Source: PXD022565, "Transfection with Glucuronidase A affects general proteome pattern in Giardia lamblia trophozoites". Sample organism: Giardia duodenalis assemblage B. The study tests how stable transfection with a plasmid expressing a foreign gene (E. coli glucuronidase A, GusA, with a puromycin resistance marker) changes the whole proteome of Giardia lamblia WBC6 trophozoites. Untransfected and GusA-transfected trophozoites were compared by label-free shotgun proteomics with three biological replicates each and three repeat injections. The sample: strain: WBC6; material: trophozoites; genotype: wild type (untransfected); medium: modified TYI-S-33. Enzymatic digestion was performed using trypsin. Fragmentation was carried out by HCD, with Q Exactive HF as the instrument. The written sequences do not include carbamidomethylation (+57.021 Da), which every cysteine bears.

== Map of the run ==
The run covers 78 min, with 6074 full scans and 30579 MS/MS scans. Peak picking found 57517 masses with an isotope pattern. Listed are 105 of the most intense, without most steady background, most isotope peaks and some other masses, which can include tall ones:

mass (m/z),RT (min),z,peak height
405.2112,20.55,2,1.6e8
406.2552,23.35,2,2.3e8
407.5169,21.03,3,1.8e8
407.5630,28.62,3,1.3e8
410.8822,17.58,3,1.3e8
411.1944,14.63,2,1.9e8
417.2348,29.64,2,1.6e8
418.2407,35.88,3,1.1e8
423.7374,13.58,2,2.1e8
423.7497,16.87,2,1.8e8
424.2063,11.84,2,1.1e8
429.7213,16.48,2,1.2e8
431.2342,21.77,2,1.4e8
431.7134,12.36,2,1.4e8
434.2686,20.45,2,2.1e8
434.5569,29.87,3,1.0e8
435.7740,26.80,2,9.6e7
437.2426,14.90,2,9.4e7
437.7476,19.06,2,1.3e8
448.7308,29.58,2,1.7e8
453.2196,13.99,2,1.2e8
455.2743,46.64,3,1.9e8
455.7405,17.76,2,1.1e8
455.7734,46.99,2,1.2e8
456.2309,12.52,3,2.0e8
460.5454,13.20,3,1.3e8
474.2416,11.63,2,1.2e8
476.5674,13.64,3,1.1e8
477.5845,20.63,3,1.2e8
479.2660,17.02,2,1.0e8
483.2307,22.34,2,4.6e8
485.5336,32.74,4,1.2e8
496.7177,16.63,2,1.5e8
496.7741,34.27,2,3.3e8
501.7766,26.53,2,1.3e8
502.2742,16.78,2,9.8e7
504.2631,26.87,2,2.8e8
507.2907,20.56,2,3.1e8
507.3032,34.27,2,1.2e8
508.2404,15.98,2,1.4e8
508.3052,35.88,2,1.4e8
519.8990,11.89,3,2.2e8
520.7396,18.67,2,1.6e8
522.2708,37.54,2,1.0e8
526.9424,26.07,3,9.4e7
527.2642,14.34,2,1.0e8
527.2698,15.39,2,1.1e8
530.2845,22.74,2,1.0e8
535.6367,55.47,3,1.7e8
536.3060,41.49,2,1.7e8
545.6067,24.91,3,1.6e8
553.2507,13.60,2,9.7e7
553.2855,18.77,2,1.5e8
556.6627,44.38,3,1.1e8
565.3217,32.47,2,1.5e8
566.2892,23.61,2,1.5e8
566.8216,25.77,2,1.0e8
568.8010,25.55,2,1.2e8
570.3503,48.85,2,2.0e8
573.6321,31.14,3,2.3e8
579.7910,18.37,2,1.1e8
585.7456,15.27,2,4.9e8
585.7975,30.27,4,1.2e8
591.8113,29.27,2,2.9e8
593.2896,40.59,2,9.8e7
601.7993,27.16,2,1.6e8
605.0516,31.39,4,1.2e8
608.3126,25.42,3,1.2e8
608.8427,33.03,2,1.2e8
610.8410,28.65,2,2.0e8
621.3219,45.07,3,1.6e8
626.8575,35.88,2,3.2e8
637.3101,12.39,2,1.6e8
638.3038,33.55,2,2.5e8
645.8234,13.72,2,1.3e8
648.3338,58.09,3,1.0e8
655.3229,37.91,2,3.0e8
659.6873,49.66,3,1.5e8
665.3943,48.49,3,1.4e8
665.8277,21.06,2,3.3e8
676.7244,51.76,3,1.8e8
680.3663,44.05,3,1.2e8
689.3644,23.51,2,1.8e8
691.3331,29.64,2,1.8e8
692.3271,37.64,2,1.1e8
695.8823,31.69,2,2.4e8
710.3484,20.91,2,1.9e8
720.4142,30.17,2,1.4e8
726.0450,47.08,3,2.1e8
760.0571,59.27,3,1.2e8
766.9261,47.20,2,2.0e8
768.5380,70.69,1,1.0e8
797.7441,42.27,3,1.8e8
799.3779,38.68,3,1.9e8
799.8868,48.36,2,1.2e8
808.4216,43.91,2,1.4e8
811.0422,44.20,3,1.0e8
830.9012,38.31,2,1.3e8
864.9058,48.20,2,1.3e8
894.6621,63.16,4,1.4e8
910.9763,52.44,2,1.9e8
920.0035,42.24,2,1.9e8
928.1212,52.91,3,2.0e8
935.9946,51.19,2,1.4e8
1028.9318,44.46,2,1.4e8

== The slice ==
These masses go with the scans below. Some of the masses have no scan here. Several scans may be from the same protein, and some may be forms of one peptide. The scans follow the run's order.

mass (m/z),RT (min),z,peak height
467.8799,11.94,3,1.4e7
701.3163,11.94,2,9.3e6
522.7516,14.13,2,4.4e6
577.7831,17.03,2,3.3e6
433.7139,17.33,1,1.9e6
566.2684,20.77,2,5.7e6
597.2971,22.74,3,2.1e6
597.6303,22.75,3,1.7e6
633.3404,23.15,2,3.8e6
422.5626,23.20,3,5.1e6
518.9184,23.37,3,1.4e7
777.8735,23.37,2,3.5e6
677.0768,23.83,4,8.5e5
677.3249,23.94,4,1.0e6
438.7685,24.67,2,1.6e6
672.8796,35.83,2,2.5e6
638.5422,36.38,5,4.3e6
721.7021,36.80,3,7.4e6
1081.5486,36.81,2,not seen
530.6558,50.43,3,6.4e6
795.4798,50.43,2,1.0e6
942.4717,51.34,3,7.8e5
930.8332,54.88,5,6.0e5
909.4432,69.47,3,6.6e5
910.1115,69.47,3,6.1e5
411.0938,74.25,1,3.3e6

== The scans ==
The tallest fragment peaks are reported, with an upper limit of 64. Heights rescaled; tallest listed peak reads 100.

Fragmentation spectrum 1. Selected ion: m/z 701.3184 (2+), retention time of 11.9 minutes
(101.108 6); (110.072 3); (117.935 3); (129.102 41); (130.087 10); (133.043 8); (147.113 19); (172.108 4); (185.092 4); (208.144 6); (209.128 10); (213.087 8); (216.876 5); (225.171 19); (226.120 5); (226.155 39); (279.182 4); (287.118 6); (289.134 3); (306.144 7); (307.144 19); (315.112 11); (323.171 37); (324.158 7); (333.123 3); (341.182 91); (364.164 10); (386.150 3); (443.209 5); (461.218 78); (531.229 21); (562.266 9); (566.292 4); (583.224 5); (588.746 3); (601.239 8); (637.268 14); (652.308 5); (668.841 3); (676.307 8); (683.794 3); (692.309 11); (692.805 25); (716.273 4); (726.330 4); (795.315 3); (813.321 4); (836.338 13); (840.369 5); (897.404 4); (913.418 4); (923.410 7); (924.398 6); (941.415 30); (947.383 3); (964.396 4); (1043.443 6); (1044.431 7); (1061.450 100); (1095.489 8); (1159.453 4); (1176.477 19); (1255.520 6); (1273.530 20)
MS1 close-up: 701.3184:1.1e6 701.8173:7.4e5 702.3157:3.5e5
Peaks accounted for:
101.108 a1
129.102 y1-H2O
130.087 y1-NH3
133.043 Imm-C(cam)
147.113 y1
185.092 int(PD-CO)
208.144 b2-H2O
209.128 b2-NH3
213.087 int(PD)
226.120 int(PQ)
226.155 b2
289.134 y2-H2O
307.144 y2
315.112 int(PGC)
323.171 b3-H2O
324.158 b3-NH3
341.182 b3
364.164 y3
386.150 int(PQC)
443.209 y4-H2O
461.218 y4
531.229 y9 2+
562.266 y5
566.292 b5
588.746 y10 2+
601.239 int(PQCNT)
637.268 y11 2+
676.307 y6
692.309 parent-H2O 2+
692.805 parent-NH3 2+
726.330 b6
836.338 y7
840.369 b7
913.418 a8
923.410 b8-H2O
941.415 b8
964.396 y8
1043.443 y9-H2O
1044.431 y9-NH3
1061.450 y9
1095.489 b10
1159.453 y10-NH3
1176.477 y10
1255.520 b11
1273.530 y11
What it could be:
#1 KPDPQCNTPGCK (prob. 99%)

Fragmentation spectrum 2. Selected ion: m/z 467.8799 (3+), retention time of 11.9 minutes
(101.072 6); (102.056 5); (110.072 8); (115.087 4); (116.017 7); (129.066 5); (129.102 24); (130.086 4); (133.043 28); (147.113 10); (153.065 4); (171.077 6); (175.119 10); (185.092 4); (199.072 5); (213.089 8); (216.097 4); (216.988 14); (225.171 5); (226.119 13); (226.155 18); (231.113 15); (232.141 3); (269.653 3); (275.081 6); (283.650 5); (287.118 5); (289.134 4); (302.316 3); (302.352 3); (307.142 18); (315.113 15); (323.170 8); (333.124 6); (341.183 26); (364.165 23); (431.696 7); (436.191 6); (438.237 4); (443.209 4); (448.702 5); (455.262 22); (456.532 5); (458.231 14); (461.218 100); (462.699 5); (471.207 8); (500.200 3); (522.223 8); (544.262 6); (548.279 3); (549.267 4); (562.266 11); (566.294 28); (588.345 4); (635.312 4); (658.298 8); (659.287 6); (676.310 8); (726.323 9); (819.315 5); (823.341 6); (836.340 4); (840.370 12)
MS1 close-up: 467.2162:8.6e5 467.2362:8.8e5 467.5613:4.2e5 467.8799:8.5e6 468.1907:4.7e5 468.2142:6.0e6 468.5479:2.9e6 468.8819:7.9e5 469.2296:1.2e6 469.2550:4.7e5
The same neutral mass as scan 1, at another charge and at about the same time. Shared peaks include that scan's b7, y1, y2, y3, y4, y5, y6 and y7.
Peaks accounted for:
101.072 Imm-Q
129.102 y1-H2O
130.086 y1-NH3
133.043 Imm-C(cam)
147.113 y1
185.092 int(PD-CO)
213.089 int(PD)
216.097 int(NT)
226.119 int(PQ)
226.155 b2
231.113 y4 2+
275.081 int(CN)
283.650 b5 2+
289.134 y2-H2O
307.142 y2
315.113 int(PGC)
323.170 b3-H2O
341.183 b3
364.165 y3
438.237 b4
443.209 y4-H2O
461.218 y4
462.699 b8-NH3 2+
471.207 b8 2+
522.223 y9-H2O 2+
548.279 b5-H2O
549.267 b5-NH3
562.266 y5
566.294 b5
658.298 y6-H2O
659.287 y6-NH3
676.310 y6
726.323 b6
819.315 y7-NH3
823.341 b7-NH3
836.340 y7
840.370 b7
What it could be:
#1 KPDPQCNTPGCK (prob. 99%)

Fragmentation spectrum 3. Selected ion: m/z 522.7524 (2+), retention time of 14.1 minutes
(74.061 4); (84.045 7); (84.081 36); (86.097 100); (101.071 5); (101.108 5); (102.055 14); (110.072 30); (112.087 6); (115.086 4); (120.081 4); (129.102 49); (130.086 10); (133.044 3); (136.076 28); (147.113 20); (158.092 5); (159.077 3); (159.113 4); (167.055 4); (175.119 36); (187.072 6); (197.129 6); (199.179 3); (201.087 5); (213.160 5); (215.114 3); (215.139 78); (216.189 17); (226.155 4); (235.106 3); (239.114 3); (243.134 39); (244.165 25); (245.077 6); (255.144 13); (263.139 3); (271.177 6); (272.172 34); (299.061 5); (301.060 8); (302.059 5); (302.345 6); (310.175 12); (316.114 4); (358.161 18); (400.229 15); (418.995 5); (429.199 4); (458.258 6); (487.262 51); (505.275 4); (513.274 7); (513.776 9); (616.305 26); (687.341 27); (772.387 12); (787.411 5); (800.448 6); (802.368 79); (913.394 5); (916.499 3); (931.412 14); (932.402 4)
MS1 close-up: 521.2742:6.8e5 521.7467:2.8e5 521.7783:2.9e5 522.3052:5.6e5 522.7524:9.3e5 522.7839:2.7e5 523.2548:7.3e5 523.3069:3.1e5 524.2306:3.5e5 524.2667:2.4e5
Peaks accounted for:
84.045 Imm-E-H2O
86.097 Imm-L/I
102.055 Imm-E
112.087 Imm-R-NH3
158.092 y1-NH3
159.077 int(DA-CO)
175.119 y1
187.072 int(DA)
201.087 int(AE)
215.139 a2
243.134 b2
245.077 int(ED)
255.144 y2-NH3
272.172 y2
316.114 int(EDA)
358.161 b3
400.229 y4
429.199 b4
487.262 y5
616.305 y6
687.341 y7
802.368 y8
913.394 y9-H2O
931.412 y9
What it could be:
#1 LEDAESGAPR (prob. 99%)

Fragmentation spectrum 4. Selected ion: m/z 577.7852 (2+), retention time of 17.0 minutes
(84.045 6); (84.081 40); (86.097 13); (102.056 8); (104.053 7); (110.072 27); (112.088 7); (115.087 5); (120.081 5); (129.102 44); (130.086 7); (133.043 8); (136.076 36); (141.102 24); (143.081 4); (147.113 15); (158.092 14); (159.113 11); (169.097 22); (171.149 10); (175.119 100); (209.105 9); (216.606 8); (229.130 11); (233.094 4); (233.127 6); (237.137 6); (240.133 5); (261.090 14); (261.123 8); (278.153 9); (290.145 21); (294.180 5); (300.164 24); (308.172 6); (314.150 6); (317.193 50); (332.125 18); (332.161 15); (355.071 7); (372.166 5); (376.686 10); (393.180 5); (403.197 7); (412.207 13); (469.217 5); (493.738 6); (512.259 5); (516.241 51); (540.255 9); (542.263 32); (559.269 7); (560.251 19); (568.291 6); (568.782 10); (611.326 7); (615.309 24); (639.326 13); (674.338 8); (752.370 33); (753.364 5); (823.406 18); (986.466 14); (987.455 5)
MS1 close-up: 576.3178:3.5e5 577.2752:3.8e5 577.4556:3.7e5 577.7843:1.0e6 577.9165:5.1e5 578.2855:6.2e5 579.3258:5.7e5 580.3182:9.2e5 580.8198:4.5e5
Peaks accounted for:
84.045 Imm-E-H2O
102.056 Imm-E
110.072 Imm-H
112.088 Imm-R-NH3
136.076 Imm-Y
141.102 a2
158.092 y1-NH3
169.097 b2
175.119 y1
209.105 int(AH)
233.127 int(PY-CO)
237.137 int(HV)
261.123 int(PY)
290.145 y2
308.172 int(AHV)
314.150 b3-H2O
332.161 b3
372.166 int(YAH)
376.686 y6 2+
403.197 b4
412.207 y7 2+
469.217 int(PYAH)
493.738 y8 2+
512.259 a5
516.241 y4
540.255 b5
542.263 y9 2+
568.291 int(PYAHV)
568.782 parent-H2O 2+
611.326 a6
615.309 y5
639.326 b6
752.370 y6
823.406 y7
986.466 y8
What it could be:
#1 APYAHVPEDR (prob. 99%)

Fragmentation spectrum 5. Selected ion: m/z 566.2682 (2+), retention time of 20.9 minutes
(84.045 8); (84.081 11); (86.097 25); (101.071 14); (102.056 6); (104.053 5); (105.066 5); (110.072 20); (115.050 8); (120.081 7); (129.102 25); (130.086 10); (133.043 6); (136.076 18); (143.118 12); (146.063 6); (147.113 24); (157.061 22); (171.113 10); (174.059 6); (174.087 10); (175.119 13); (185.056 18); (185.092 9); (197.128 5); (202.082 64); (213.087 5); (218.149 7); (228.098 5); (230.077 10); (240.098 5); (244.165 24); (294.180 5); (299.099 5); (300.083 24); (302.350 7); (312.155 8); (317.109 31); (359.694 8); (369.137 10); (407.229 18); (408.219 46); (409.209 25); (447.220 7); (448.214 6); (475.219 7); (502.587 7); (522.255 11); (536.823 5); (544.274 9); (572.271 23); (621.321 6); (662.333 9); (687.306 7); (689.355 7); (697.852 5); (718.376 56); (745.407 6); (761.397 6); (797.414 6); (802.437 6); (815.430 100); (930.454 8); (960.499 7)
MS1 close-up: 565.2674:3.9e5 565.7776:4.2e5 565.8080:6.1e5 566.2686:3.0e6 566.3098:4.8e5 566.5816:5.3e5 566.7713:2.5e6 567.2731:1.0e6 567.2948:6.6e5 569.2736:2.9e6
Peaks accounted for:
84.081 Imm-K-NH3
129.102 y1-H2O
130.086 y1-NH3
136.076 Imm-Y
147.113 y1
174.087 a2
185.056 b2-NH3
185.092 int(DP-CO)
197.128 int(PV)
202.082 b2
213.087 int(DP)
230.077 int(ND)
244.165 y2
294.180 int(PPV)
299.099 b3-H2O
300.083 b3-NH3
312.155 int(PVD)
317.109 b3
359.694 y6 2+
407.229 y3
408.219 y7 2+
409.209 int(DPPV)
475.219 int(PVDY)
522.255 y4
572.271 int(PPVDY)
621.321 y5
718.376 y6
797.414 y7-H2O
815.430 y7
930.454 y8
What it could be:
#1 SNDPPVDYPK (prob. 99%)

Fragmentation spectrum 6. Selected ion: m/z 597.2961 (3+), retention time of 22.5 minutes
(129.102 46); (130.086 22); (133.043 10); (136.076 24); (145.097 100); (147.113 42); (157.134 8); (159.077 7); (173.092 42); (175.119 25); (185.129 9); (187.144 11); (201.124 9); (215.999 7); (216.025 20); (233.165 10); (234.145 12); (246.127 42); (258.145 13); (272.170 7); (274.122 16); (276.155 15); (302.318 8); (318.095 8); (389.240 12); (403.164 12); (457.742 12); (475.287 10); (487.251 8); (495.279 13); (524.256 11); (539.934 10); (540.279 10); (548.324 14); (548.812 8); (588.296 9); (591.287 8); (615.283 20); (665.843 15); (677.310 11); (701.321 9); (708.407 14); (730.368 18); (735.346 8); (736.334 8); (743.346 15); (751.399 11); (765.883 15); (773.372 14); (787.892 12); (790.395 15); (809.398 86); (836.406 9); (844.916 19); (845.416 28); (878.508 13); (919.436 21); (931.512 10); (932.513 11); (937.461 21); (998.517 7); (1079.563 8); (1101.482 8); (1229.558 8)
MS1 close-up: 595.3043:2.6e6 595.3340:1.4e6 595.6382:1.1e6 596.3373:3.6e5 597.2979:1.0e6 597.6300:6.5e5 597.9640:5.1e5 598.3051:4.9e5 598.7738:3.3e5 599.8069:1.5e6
Peaks accounted for:
129.102 y1-H2O
130.086 y1-NH3
136.076 Imm-Y
145.097 a2
147.113 y1
159.077 int(AS)
173.092 b2
258.145 y2-H2O
276.155 y2
389.240 y3
539.934 y13 3+
591.287 parent-H2O 3+
665.843 y10 2+
701.321 b12 2+
730.368 y11 2+
736.334 b7-NH3
765.883 y12 2+
809.398 y13 2+
836.406 y14-NH3 2+
844.916 y14 2+
845.416 y14 2+ M+1
What it could be:
#1 TASAEHRDYELQLEK (prob. 99%)

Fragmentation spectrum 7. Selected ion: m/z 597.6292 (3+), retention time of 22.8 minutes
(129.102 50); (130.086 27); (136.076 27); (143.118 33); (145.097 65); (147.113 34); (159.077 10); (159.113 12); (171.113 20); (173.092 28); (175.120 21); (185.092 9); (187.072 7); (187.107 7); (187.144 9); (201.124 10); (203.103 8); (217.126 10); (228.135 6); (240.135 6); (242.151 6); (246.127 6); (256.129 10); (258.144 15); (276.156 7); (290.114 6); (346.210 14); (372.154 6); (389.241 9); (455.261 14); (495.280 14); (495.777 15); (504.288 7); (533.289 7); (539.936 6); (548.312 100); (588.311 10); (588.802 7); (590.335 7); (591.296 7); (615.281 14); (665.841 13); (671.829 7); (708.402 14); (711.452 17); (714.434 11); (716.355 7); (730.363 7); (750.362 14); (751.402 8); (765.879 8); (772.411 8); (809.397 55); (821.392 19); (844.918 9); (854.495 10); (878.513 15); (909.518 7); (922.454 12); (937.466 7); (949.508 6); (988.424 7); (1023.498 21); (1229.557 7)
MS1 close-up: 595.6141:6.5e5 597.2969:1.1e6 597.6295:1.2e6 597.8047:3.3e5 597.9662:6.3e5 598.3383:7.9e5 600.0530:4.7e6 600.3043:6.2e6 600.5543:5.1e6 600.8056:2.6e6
Peaks accounted for:
129.102 y1-H2O
130.086 y1-NH3
136.076 Imm-Y
145.097 a2
147.113 y1
173.092 b2
258.144 y2-H2O
276.156 y2
389.241 y3
539.936 y13 3+
588.311 y9-H2O 2+
588.802 y9-NH3 2+
591.296 parent-H2O 3+
665.841 y10 2+
730.363 y11 2+
765.879 y12 2+
809.397 y13 2+
844.918 y14 2+
What it could be:
#1 TASAEHRDYELQLEK with an M+1 precursor (prob. 99%)

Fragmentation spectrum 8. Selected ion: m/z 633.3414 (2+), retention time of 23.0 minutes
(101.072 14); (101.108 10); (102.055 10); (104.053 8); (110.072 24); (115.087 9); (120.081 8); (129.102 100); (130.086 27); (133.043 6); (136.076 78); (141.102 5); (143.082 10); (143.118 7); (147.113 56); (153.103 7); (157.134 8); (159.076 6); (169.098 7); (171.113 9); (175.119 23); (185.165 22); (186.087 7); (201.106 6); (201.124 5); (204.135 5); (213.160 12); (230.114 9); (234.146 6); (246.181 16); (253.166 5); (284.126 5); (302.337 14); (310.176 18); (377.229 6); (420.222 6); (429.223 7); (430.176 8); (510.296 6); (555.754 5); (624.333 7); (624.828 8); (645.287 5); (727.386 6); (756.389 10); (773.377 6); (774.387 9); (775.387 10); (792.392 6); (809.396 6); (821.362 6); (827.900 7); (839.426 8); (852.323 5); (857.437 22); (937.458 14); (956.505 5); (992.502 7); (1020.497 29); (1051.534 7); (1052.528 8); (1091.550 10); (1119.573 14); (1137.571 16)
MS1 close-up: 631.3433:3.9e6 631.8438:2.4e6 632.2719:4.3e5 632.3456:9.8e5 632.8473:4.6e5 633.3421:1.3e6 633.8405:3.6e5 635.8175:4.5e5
Peaks accounted for:
101.072 Imm-Q
101.108 a1
102.055 Imm-E
129.102 y1-H2O
130.086 y1-NH3
136.076 Imm-Y
147.113 y1
310.176 y2
624.333 parent-H2O 2+
624.828 parent-NH3 2+
792.392 y6-NH3
809.396 y6
937.458 y7
956.505 b8
1119.573 b9
1137.571 y9
What it could be:
#1 KSLQQLEEYK (prob. 85%)
#2 LREEVETYVK (prob. 5%)
More than one sequence is compatible with the scan.

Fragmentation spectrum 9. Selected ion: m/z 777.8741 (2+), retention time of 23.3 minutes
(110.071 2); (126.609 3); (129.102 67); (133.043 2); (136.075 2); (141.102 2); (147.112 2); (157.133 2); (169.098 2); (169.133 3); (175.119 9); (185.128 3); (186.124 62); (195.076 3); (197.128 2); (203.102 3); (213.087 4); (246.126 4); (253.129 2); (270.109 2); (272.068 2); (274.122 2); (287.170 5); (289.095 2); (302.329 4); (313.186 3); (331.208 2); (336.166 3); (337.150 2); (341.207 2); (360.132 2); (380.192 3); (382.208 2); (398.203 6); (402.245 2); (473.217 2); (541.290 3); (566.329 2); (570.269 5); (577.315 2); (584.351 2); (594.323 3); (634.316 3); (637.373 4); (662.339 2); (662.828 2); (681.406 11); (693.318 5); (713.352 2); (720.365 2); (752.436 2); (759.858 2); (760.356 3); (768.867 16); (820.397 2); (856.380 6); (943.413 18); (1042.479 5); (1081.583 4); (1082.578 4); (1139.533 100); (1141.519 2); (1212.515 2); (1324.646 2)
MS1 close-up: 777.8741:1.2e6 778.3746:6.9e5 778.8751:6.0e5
Peaks accounted for:
133.043 Imm-C(cam)
136.075 Imm-Y
169.133 int(PV-CO)
175.119 y1
186.124 int(GK)
197.128 int(PV)
203.102 a2
213.087 b2-H2O
270.109 b3-H2O
287.170 int(TGK)
331.208 y3
398.203 b4-H2O
402.245 y4
570.269 y10 2+
594.323 b6-H2O
634.316 y11 2+
662.828 y12 2+
693.318 y6
713.352 y13 2+
768.867 parent-H2O 2+
856.380 y7
943.413 y8
1042.479 y9
1139.533 y10
1324.646 y12
What it could be:
#1 ETGKPVSYCMAGVR (prob. 99%)

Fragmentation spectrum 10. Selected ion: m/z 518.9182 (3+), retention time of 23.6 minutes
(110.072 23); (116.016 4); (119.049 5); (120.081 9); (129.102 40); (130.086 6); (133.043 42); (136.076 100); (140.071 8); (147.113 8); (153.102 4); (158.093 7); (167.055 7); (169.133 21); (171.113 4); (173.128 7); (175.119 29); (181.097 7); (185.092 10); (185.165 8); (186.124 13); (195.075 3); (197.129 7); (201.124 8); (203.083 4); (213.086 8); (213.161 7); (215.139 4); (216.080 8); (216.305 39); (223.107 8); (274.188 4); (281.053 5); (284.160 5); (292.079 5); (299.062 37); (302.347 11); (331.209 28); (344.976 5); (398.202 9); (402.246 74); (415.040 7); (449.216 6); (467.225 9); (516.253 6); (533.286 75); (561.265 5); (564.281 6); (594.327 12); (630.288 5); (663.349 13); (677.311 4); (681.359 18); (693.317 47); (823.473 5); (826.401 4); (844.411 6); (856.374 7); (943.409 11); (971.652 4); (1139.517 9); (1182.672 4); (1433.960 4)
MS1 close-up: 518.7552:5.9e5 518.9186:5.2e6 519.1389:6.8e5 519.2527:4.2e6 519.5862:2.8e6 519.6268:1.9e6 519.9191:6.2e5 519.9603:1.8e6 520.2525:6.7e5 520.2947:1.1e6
Same neutral mass as scan 9, in a different charge state and at about the same time. Recurring here: scan 9's y1, y3, y4, y6, y7, y8 and y10.
Peaks accounted for:
133.043 Imm-C(cam)
136.076 Imm-Y
158.093 y1-NH3
169.133 int(PV-CO)
175.119 y1
186.124 int(GK)
197.129 int(PV)
203.083 int(MA)
213.086 b2-H2O
274.188 y2
284.160 int(PVS)
292.079 int(CM)
331.209 y3
398.202 b4-H2O
402.246 y4
516.253 y5-NH3
533.286 y5
561.265 y10-H2O 2+
594.327 b6-H2O
681.359 b7-H2O
693.317 y6
844.411 b8-H2O
856.374 y7
943.409 y8
1139.517 y10
What it could be:
#1 ETGKPVSYCMAGVR (prob. 99%)

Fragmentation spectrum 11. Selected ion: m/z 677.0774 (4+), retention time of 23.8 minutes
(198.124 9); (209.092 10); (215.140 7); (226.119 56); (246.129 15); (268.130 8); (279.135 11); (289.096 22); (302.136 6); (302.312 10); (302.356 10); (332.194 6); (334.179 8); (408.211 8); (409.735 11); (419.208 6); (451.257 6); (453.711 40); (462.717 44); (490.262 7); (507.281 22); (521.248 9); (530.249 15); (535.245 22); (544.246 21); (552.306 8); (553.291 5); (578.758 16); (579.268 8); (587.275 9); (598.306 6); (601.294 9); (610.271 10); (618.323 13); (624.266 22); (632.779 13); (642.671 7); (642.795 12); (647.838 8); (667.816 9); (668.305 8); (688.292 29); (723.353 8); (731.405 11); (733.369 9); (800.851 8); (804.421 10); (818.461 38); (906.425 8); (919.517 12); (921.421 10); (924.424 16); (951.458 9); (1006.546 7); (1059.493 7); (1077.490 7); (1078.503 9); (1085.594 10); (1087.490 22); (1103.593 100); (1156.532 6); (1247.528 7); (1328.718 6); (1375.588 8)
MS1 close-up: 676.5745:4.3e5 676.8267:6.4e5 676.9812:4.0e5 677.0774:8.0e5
Peaks accounted for:
198.124 int(QP-CO)
215.140 int(TL)
226.119 int(QP)
289.096 int(CQ)
408.211 b4
409.735 y8 2+
419.208 b8 2+
451.257 y9-H2O 2+
453.711 b9-H2O 2+
462.717 b9 2+
507.281 b5
535.245 b10-H2O 2+
544.246 b10 2+
552.306 y11 2+
624.266 b11 2+
688.292 b12 2+
723.353 b7
800.851 b14 2+
818.461 y8
906.425 b9-H2O
919.517 y9
924.424 b9
1006.546 y10
1059.493 a10
1085.594 y11-H2O
1087.490 b10
1103.593 y11
1247.528 b11
1328.718 y13
1375.588 b12
What it could be:
#1 RGGHVTDNSYCQPQPSTPTLSATTK with an M+2 precursor (prob. 99%)

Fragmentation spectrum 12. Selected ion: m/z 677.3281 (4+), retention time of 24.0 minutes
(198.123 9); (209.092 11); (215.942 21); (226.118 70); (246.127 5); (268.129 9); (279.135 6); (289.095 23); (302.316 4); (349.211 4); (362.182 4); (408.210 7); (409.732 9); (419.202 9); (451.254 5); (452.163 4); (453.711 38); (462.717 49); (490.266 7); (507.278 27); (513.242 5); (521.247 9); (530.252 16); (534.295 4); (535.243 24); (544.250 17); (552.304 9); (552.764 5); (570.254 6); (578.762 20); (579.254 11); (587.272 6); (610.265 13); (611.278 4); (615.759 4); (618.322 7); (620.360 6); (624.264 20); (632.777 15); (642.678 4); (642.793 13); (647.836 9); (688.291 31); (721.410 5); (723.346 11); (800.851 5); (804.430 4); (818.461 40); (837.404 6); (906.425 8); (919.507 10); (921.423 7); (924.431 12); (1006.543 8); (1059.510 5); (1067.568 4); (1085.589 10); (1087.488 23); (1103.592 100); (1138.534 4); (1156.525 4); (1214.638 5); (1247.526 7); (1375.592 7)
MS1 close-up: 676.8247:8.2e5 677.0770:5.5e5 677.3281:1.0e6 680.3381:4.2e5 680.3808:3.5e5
Peaks accounted for:
198.123 int(QP-CO)
226.118 int(QP)
289.095 int(CQ)
349.211 y3
362.182 b7 2+
408.210 b4
409.732 y8 2+
419.202 b8 2+
451.254 y9-H2O 2+
452.163 int(YCQ)
453.711 b9-H2O 2+
462.717 b9 2+
507.278 b5
535.243 b10-H2O 2+
544.250 b10 2+
552.304 y11 2+
615.759 b11-NH3 2+
620.360 y6
624.264 b11 2+
688.291 b12 2+
721.410 y7
723.346 b7
800.851 b14 2+
818.461 y8
837.404 b8
906.425 b9-H2O
919.507 y9
924.431 b9
1006.543 y10
1085.589 y11-H2O
1087.488 b10
1103.592 y11
1214.638 y12-NH3
1247.526 b11
1375.592 b12
What it could be:
#1 RGGHVTDNSYCQPQPSTPTLSATTK with an M+3 precursor (prob. 99%)

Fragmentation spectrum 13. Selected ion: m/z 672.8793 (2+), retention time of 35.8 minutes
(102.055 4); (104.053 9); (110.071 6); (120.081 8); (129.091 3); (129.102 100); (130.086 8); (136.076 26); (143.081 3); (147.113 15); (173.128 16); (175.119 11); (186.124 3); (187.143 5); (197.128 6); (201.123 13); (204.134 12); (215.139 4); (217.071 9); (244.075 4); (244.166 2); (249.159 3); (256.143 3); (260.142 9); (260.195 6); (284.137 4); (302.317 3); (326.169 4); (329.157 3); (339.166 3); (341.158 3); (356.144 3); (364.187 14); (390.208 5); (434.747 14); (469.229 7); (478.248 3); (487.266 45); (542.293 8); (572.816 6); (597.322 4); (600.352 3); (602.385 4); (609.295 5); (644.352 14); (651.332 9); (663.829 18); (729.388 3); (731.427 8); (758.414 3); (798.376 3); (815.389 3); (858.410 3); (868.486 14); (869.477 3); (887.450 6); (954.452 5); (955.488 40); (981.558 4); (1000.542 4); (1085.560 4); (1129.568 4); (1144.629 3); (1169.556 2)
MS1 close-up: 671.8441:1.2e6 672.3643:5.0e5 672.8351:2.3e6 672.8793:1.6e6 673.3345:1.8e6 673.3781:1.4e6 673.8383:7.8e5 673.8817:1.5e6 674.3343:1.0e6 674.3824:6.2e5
Peaks accounted for:
102.055 Imm-E
110.071 Imm-H
129.102 y1-H2O
130.086 y1-NH3
136.076 Imm-Y
147.113 y1
173.128 a2
201.123 b2
260.195 y2
364.187 b3
434.747 y8 2+
572.816 y10 2+
602.385 y6
731.427 y7
868.486 y8
981.558 y9
1085.560 b10
1144.629 y10
What it could be:
#1 SIYIHEASALLK (prob. 99%)

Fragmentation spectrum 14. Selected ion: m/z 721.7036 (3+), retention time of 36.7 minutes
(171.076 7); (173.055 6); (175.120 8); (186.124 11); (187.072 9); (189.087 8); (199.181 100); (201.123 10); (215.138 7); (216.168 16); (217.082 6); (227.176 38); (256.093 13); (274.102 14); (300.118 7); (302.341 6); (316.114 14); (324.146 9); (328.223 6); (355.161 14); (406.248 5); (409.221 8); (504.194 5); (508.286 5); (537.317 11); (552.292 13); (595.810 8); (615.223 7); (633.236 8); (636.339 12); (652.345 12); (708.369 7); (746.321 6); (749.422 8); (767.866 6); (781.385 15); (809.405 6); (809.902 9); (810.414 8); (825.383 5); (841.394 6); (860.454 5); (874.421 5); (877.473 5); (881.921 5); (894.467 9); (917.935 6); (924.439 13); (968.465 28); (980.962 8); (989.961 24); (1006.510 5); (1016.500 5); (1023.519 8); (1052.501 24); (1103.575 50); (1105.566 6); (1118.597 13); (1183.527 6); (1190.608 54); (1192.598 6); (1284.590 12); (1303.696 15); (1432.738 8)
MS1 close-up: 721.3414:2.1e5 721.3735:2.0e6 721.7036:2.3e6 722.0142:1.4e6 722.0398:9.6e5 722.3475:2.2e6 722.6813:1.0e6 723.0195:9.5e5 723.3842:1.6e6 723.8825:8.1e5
Peaks accounted for:
171.076 int(TS-H2O)
187.072 int(EG)
189.087 int(TS)
199.181 a2
201.123 int(IS)
215.138 int(IT)
217.082 int(SE)
227.176 b2
256.093 int(SEG-H2O)
274.102 int(SEG)
316.114 int(EGE)
328.223 b3
355.161 int(PEQ)
406.248 y3
552.292 y9 2+
595.810 y10 2+
636.339 y5
652.345 y11 2+
708.369 y12-NH3 2+
749.422 y6
781.385 y13 2+
809.902 y14 2+
841.394 b8-H2O
860.454 y7-NH3
874.421 y15 2+
877.473 y7
917.935 y16 2+
968.465 y17 2+
1006.510 y8
1016.500 y18-NH3 2+
1103.575 y9
1190.608 y10
1303.696 y11
1432.738 y12
What it could be:
#1 LITSEGEEISPEQLTEMKK with an M+1 precursor (prob. 99%)

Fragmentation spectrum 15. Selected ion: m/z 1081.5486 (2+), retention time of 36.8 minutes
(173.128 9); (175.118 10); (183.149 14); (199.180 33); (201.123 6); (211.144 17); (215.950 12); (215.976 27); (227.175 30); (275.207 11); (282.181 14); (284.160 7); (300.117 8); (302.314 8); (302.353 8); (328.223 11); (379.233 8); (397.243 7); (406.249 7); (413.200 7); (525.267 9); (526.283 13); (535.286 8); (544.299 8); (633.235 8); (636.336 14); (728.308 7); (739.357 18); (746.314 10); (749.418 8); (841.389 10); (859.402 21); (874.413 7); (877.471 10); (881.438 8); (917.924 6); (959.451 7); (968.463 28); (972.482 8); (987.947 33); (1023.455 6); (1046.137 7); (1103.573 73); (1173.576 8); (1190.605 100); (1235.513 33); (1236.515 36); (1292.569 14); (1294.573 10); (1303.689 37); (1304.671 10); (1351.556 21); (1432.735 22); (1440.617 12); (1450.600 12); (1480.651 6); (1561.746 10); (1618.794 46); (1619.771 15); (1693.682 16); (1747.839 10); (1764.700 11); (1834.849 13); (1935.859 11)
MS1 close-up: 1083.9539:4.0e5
Peaks accounted for:
173.128 int(IS-CO)
199.180 a2
201.123 int(IS)
227.175 b2
275.207 y2
328.223 b3
397.243 b4-H2O
406.249 y3
526.283 b5-H2O
535.286 y4
544.299 b5
636.336 y5
749.418 y6
841.389 b8-H2O
859.402 b8
874.413 y15 2+
877.471 y7
917.924 y16 2+
959.451 y17-H2O 2+
968.463 y17 2+
972.482 b9
1103.573 y9
1173.576 y10-NH3
1190.605 y10
1303.689 y11
1432.735 y12
1618.794 y14
1747.839 y15
1834.849 y16
What it could be:
#1 LITSEGEEISPEQLTEMKK (prob. 99%)

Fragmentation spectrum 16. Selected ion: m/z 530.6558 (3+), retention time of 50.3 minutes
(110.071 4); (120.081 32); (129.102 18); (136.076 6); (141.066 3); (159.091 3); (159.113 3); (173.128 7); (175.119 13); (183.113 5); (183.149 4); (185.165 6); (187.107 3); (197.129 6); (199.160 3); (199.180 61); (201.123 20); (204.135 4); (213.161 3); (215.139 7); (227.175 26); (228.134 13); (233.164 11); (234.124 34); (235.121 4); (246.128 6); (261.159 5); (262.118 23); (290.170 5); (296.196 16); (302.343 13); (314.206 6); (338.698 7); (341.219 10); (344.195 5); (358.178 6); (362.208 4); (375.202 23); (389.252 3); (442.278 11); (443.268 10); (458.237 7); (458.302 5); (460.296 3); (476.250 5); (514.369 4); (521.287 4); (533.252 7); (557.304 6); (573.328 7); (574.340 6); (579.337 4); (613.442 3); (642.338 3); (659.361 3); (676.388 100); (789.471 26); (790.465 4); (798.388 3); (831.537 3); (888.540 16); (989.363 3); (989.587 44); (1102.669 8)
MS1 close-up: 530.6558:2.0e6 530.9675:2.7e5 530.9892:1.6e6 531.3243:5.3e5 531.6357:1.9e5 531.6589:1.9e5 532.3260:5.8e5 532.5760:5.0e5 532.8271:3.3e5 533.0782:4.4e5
Peaks accounted for:
110.071 Imm-H
120.081 Imm-F
173.128 int(TV-CO)
175.119 y1
183.113 int(TV-H2O)
185.165 int(VI-CO)
197.129 int(IT-H2O)
199.180 a2
201.123 int(TV)
213.161 int(VI)
215.139 int(IT)
227.175 b2
228.134 int(LN)
233.164 int(FI-CO)
234.124 int(NF-CO)
261.159 int(FI)
262.118 int(NF)
290.170 y5 2+
296.196 int(ITV-H2O)
314.206 int(ITV)
338.698 y6 2+
341.219 b3
344.195 int(FIT-H2O)
362.208 int(FIT)
375.202 int(LNF)
442.278 y4
476.250 int(NFIT)
579.337 y5
659.361 y6-NH3
676.388 y6
789.471 y7
888.540 y8
989.587 y9
1102.669 y10
What it could be:
#1 ILNFITVIPHGPIR (prob. 99%)

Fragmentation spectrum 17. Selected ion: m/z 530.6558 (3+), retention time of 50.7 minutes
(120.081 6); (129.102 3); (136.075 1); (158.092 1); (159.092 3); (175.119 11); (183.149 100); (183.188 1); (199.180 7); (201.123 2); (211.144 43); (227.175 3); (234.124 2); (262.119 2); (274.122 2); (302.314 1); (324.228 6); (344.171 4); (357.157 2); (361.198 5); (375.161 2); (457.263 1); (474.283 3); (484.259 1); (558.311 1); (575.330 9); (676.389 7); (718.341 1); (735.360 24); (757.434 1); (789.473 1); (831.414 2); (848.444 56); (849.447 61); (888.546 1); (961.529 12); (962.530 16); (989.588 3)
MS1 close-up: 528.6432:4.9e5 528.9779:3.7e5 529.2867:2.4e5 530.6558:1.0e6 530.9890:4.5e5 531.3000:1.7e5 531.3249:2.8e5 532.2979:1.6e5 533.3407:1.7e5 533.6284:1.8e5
Same precursor as scan 16 and at about the same time. Recurring here: that scan's b2, y1, y6, y7, y8 and y9.
Peaks accounted for:
120.081 Imm-F
158.092 y1-NH3
175.119 y1
199.180 a2
227.175 b2
676.389 y6
789.473 y7
888.546 y8
989.588 y9
What it could be:
#1 ILNFITVIPHGPIR (prob. 90%)

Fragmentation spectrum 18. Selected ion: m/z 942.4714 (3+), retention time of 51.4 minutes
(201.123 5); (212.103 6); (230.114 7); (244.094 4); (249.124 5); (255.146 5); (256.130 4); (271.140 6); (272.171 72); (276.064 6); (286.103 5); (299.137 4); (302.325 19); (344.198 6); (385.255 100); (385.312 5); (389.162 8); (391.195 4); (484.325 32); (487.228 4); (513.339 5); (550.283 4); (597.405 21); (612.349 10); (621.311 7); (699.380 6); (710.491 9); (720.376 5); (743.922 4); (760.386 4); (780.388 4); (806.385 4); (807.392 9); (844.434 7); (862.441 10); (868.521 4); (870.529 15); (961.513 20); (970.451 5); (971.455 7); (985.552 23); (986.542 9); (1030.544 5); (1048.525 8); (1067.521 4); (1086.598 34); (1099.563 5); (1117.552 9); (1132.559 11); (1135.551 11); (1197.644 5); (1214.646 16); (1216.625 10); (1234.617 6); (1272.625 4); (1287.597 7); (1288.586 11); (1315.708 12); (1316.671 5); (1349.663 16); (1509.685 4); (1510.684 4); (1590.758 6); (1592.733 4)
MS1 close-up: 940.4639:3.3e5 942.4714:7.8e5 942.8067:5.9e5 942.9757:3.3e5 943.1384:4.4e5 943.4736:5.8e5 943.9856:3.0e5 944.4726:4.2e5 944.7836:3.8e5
Peaks accounted for:
212.103 int(TQ-H2O)
230.114 int(TQ)
249.124 b2
255.146 y2-NH3
272.171 y2
276.064 int(DC)
344.198 b3-H2O
385.255 y3
484.325 y4
487.228 int(HSYV)
597.405 y5
612.349 b5
699.380 b6
710.491 y6
844.434 b7-H2O
862.441 b7
870.529 y7
961.513 b8
985.552 y8
1030.544 b9-H2O
1048.525 b9
1086.598 y9
1117.552 b10-H2O
1197.644 y10-NH3
1214.646 y10
1216.625 b11-H2O
1315.708 y11
1349.663 b12
1509.685 b13
1510.684 b13 M+1
1590.758 y13
1592.733 b14-H2O
What it could be:
#1 FTLIHSYVSSVDCTQTDCLLVLPR with an M+1 precursor (prob. 99%)

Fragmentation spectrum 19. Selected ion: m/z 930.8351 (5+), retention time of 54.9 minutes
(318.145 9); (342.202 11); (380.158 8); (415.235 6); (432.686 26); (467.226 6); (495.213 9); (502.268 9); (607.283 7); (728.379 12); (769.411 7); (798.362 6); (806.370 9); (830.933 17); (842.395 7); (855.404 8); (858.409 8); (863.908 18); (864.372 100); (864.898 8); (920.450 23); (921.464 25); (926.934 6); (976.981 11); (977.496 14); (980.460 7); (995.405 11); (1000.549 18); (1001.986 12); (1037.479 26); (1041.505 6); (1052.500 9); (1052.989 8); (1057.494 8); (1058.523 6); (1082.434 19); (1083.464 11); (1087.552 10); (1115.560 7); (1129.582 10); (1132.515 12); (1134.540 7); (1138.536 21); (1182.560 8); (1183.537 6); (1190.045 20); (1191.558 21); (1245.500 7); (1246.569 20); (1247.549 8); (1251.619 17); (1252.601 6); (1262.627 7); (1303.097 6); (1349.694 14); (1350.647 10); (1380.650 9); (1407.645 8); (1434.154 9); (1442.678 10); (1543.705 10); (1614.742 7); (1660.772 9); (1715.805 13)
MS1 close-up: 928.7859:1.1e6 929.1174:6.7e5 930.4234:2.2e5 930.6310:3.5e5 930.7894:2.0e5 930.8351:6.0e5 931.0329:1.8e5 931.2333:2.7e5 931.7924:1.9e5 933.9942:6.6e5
Peaks accounted for: none made
What it could be: no confident match

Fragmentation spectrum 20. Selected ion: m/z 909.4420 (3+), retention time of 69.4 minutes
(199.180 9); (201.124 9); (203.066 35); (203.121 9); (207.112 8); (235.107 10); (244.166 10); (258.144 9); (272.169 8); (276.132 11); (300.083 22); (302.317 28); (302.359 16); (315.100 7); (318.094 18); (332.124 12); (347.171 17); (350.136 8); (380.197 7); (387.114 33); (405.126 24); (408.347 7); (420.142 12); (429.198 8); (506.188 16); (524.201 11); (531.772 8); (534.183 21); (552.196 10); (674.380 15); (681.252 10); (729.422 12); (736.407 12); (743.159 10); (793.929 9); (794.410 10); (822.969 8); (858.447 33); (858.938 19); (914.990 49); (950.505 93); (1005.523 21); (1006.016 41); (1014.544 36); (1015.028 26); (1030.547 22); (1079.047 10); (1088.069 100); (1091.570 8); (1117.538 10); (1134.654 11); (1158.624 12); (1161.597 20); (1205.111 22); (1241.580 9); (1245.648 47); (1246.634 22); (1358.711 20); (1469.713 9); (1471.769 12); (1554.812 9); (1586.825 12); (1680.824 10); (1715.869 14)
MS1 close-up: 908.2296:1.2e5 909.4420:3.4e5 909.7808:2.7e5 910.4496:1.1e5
Peaks accounted for:
201.124 int(LS)
203.066 b2
207.112 int(SF-CO)
235.107 int(SF)
258.144 y2-H2O
276.132 int(FQ)
300.083 b3-H2O
318.094 b3
332.124 int(DSF-H2O)
347.171 int(FQA)
350.136 int(DSF)
387.114 b4-H2O
405.126 b4
429.198 int(AIED)
524.201 a5
534.183 b5-H2O
552.196 b5
674.380 y5
681.252 b6-H2O
736.407 y13 2+
793.929 y14 2+
858.447 y15 2+
914.990 y16 2+
950.505 y17 2+
1005.523 y18-H2O 2+
1006.016 y18-NH3 2+
1014.544 y18 2+
1030.547 y9
1079.047 y19-H2O 2+
1088.069 y19 2+
1158.624 y10
1161.597 y20 2+
1205.111 y21 2+
1245.648 y11
1358.711 y12
1586.825 y14
1715.869 y15
What it could be:
#1 DSDSFFQAIEDILSQGDAIRELEK (prob. 99%)

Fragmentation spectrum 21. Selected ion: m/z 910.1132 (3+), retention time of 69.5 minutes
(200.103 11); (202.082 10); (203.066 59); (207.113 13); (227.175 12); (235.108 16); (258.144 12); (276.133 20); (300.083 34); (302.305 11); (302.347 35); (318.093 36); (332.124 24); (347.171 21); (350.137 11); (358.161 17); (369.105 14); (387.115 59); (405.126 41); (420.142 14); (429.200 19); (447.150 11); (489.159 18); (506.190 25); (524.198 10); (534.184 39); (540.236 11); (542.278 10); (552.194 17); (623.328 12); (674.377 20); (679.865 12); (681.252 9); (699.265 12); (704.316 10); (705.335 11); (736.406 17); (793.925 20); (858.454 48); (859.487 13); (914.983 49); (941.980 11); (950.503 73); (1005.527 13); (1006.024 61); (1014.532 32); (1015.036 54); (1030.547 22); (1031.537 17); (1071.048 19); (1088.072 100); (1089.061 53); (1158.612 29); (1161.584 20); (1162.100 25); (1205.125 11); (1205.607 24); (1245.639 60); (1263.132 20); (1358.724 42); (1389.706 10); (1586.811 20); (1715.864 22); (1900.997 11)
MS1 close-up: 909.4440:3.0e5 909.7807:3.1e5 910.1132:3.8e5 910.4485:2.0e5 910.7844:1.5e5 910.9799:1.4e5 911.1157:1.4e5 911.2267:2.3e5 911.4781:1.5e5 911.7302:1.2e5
Peaks accounted for:
200.103 int(QA)
203.066 b2
207.113 int(SF-CO)
227.175 int(IL)
235.108 int(SF)
258.144 y2-H2O
276.133 int(FQ)
300.083 b3-H2O
318.093 b3
332.124 int(DSF-H2O)
347.171 int(FQA)
350.137 int(DSF)
358.161 int(IED)
387.115 b4-H2O
405.126 b4
429.200 int(AIED)
524.198 a5
534.184 b5-H2O
552.194 b5
623.328 y11 2+
674.377 y5
679.865 y12 2+
681.252 b6-H2O
699.265 b6
736.406 y13 2+
793.925 y14 2+
858.454 y15 2+
914.983 y16 2+
941.980 y17-NH3 2+
950.503 y17 2+
1005.527 y18-H2O 2+
1006.024 y18-NH3 2+
1014.532 y18 2+
1015.036 y18 2+ M+1
1030.547 y9
1088.072 y19 2+
1158.612 y10
1161.584 y20 2+
1205.125 y21 2+
1245.639 y11
1358.724 y12
1586.811 y14
1715.864 y15
What it could be:
#1 DSDSFFQAIEDILSQGDAIRELEK with an M+2 precursor (prob. 99%)

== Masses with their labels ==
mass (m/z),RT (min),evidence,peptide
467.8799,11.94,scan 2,KPDPQCNTPGCK
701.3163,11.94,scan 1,KPDPQCNTPGCK
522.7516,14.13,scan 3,LEDAESGAPR
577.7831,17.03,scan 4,APYAHVPEDR
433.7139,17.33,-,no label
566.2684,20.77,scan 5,SNDPPVDYPK
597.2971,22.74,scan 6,TASAEHRDYELQLEK
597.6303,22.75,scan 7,TASAEHRDYELQLEK with an M+1 precursor
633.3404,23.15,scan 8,KSLQQLEEYK
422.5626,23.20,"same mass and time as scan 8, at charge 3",KSLQQLEEYK
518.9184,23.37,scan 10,ETGKPVSYCMAGVR
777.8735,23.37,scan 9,ETGKPVSYCMAGVR
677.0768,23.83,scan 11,RGGHVTDNSYCQPQPSTPTLSATTK with an M+2 precursor
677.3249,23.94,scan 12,RGGHVTDNSYCQPQPSTPTLSATTK with an M+3 precursor
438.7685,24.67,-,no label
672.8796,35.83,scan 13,SIYIHEASALLK
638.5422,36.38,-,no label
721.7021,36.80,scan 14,LITSEGEEISPEQLTEMKK with an M+1 precursor
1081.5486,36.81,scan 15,LITSEGEEISPEQLTEMKK
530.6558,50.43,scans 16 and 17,ILNFITVIPHGPIR
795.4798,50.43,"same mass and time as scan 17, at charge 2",ILNFITVIPHGPIR
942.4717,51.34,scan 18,FTLIHSYVSSVDCTQTDCLLVLPR with an M+1 precursor
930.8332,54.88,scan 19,no label
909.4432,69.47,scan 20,DSDSFFQAIEDILSQGDAIRELEK
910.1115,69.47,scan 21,DSDSFFQAIEDILSQGDAIRELEK with an M+2 precursor
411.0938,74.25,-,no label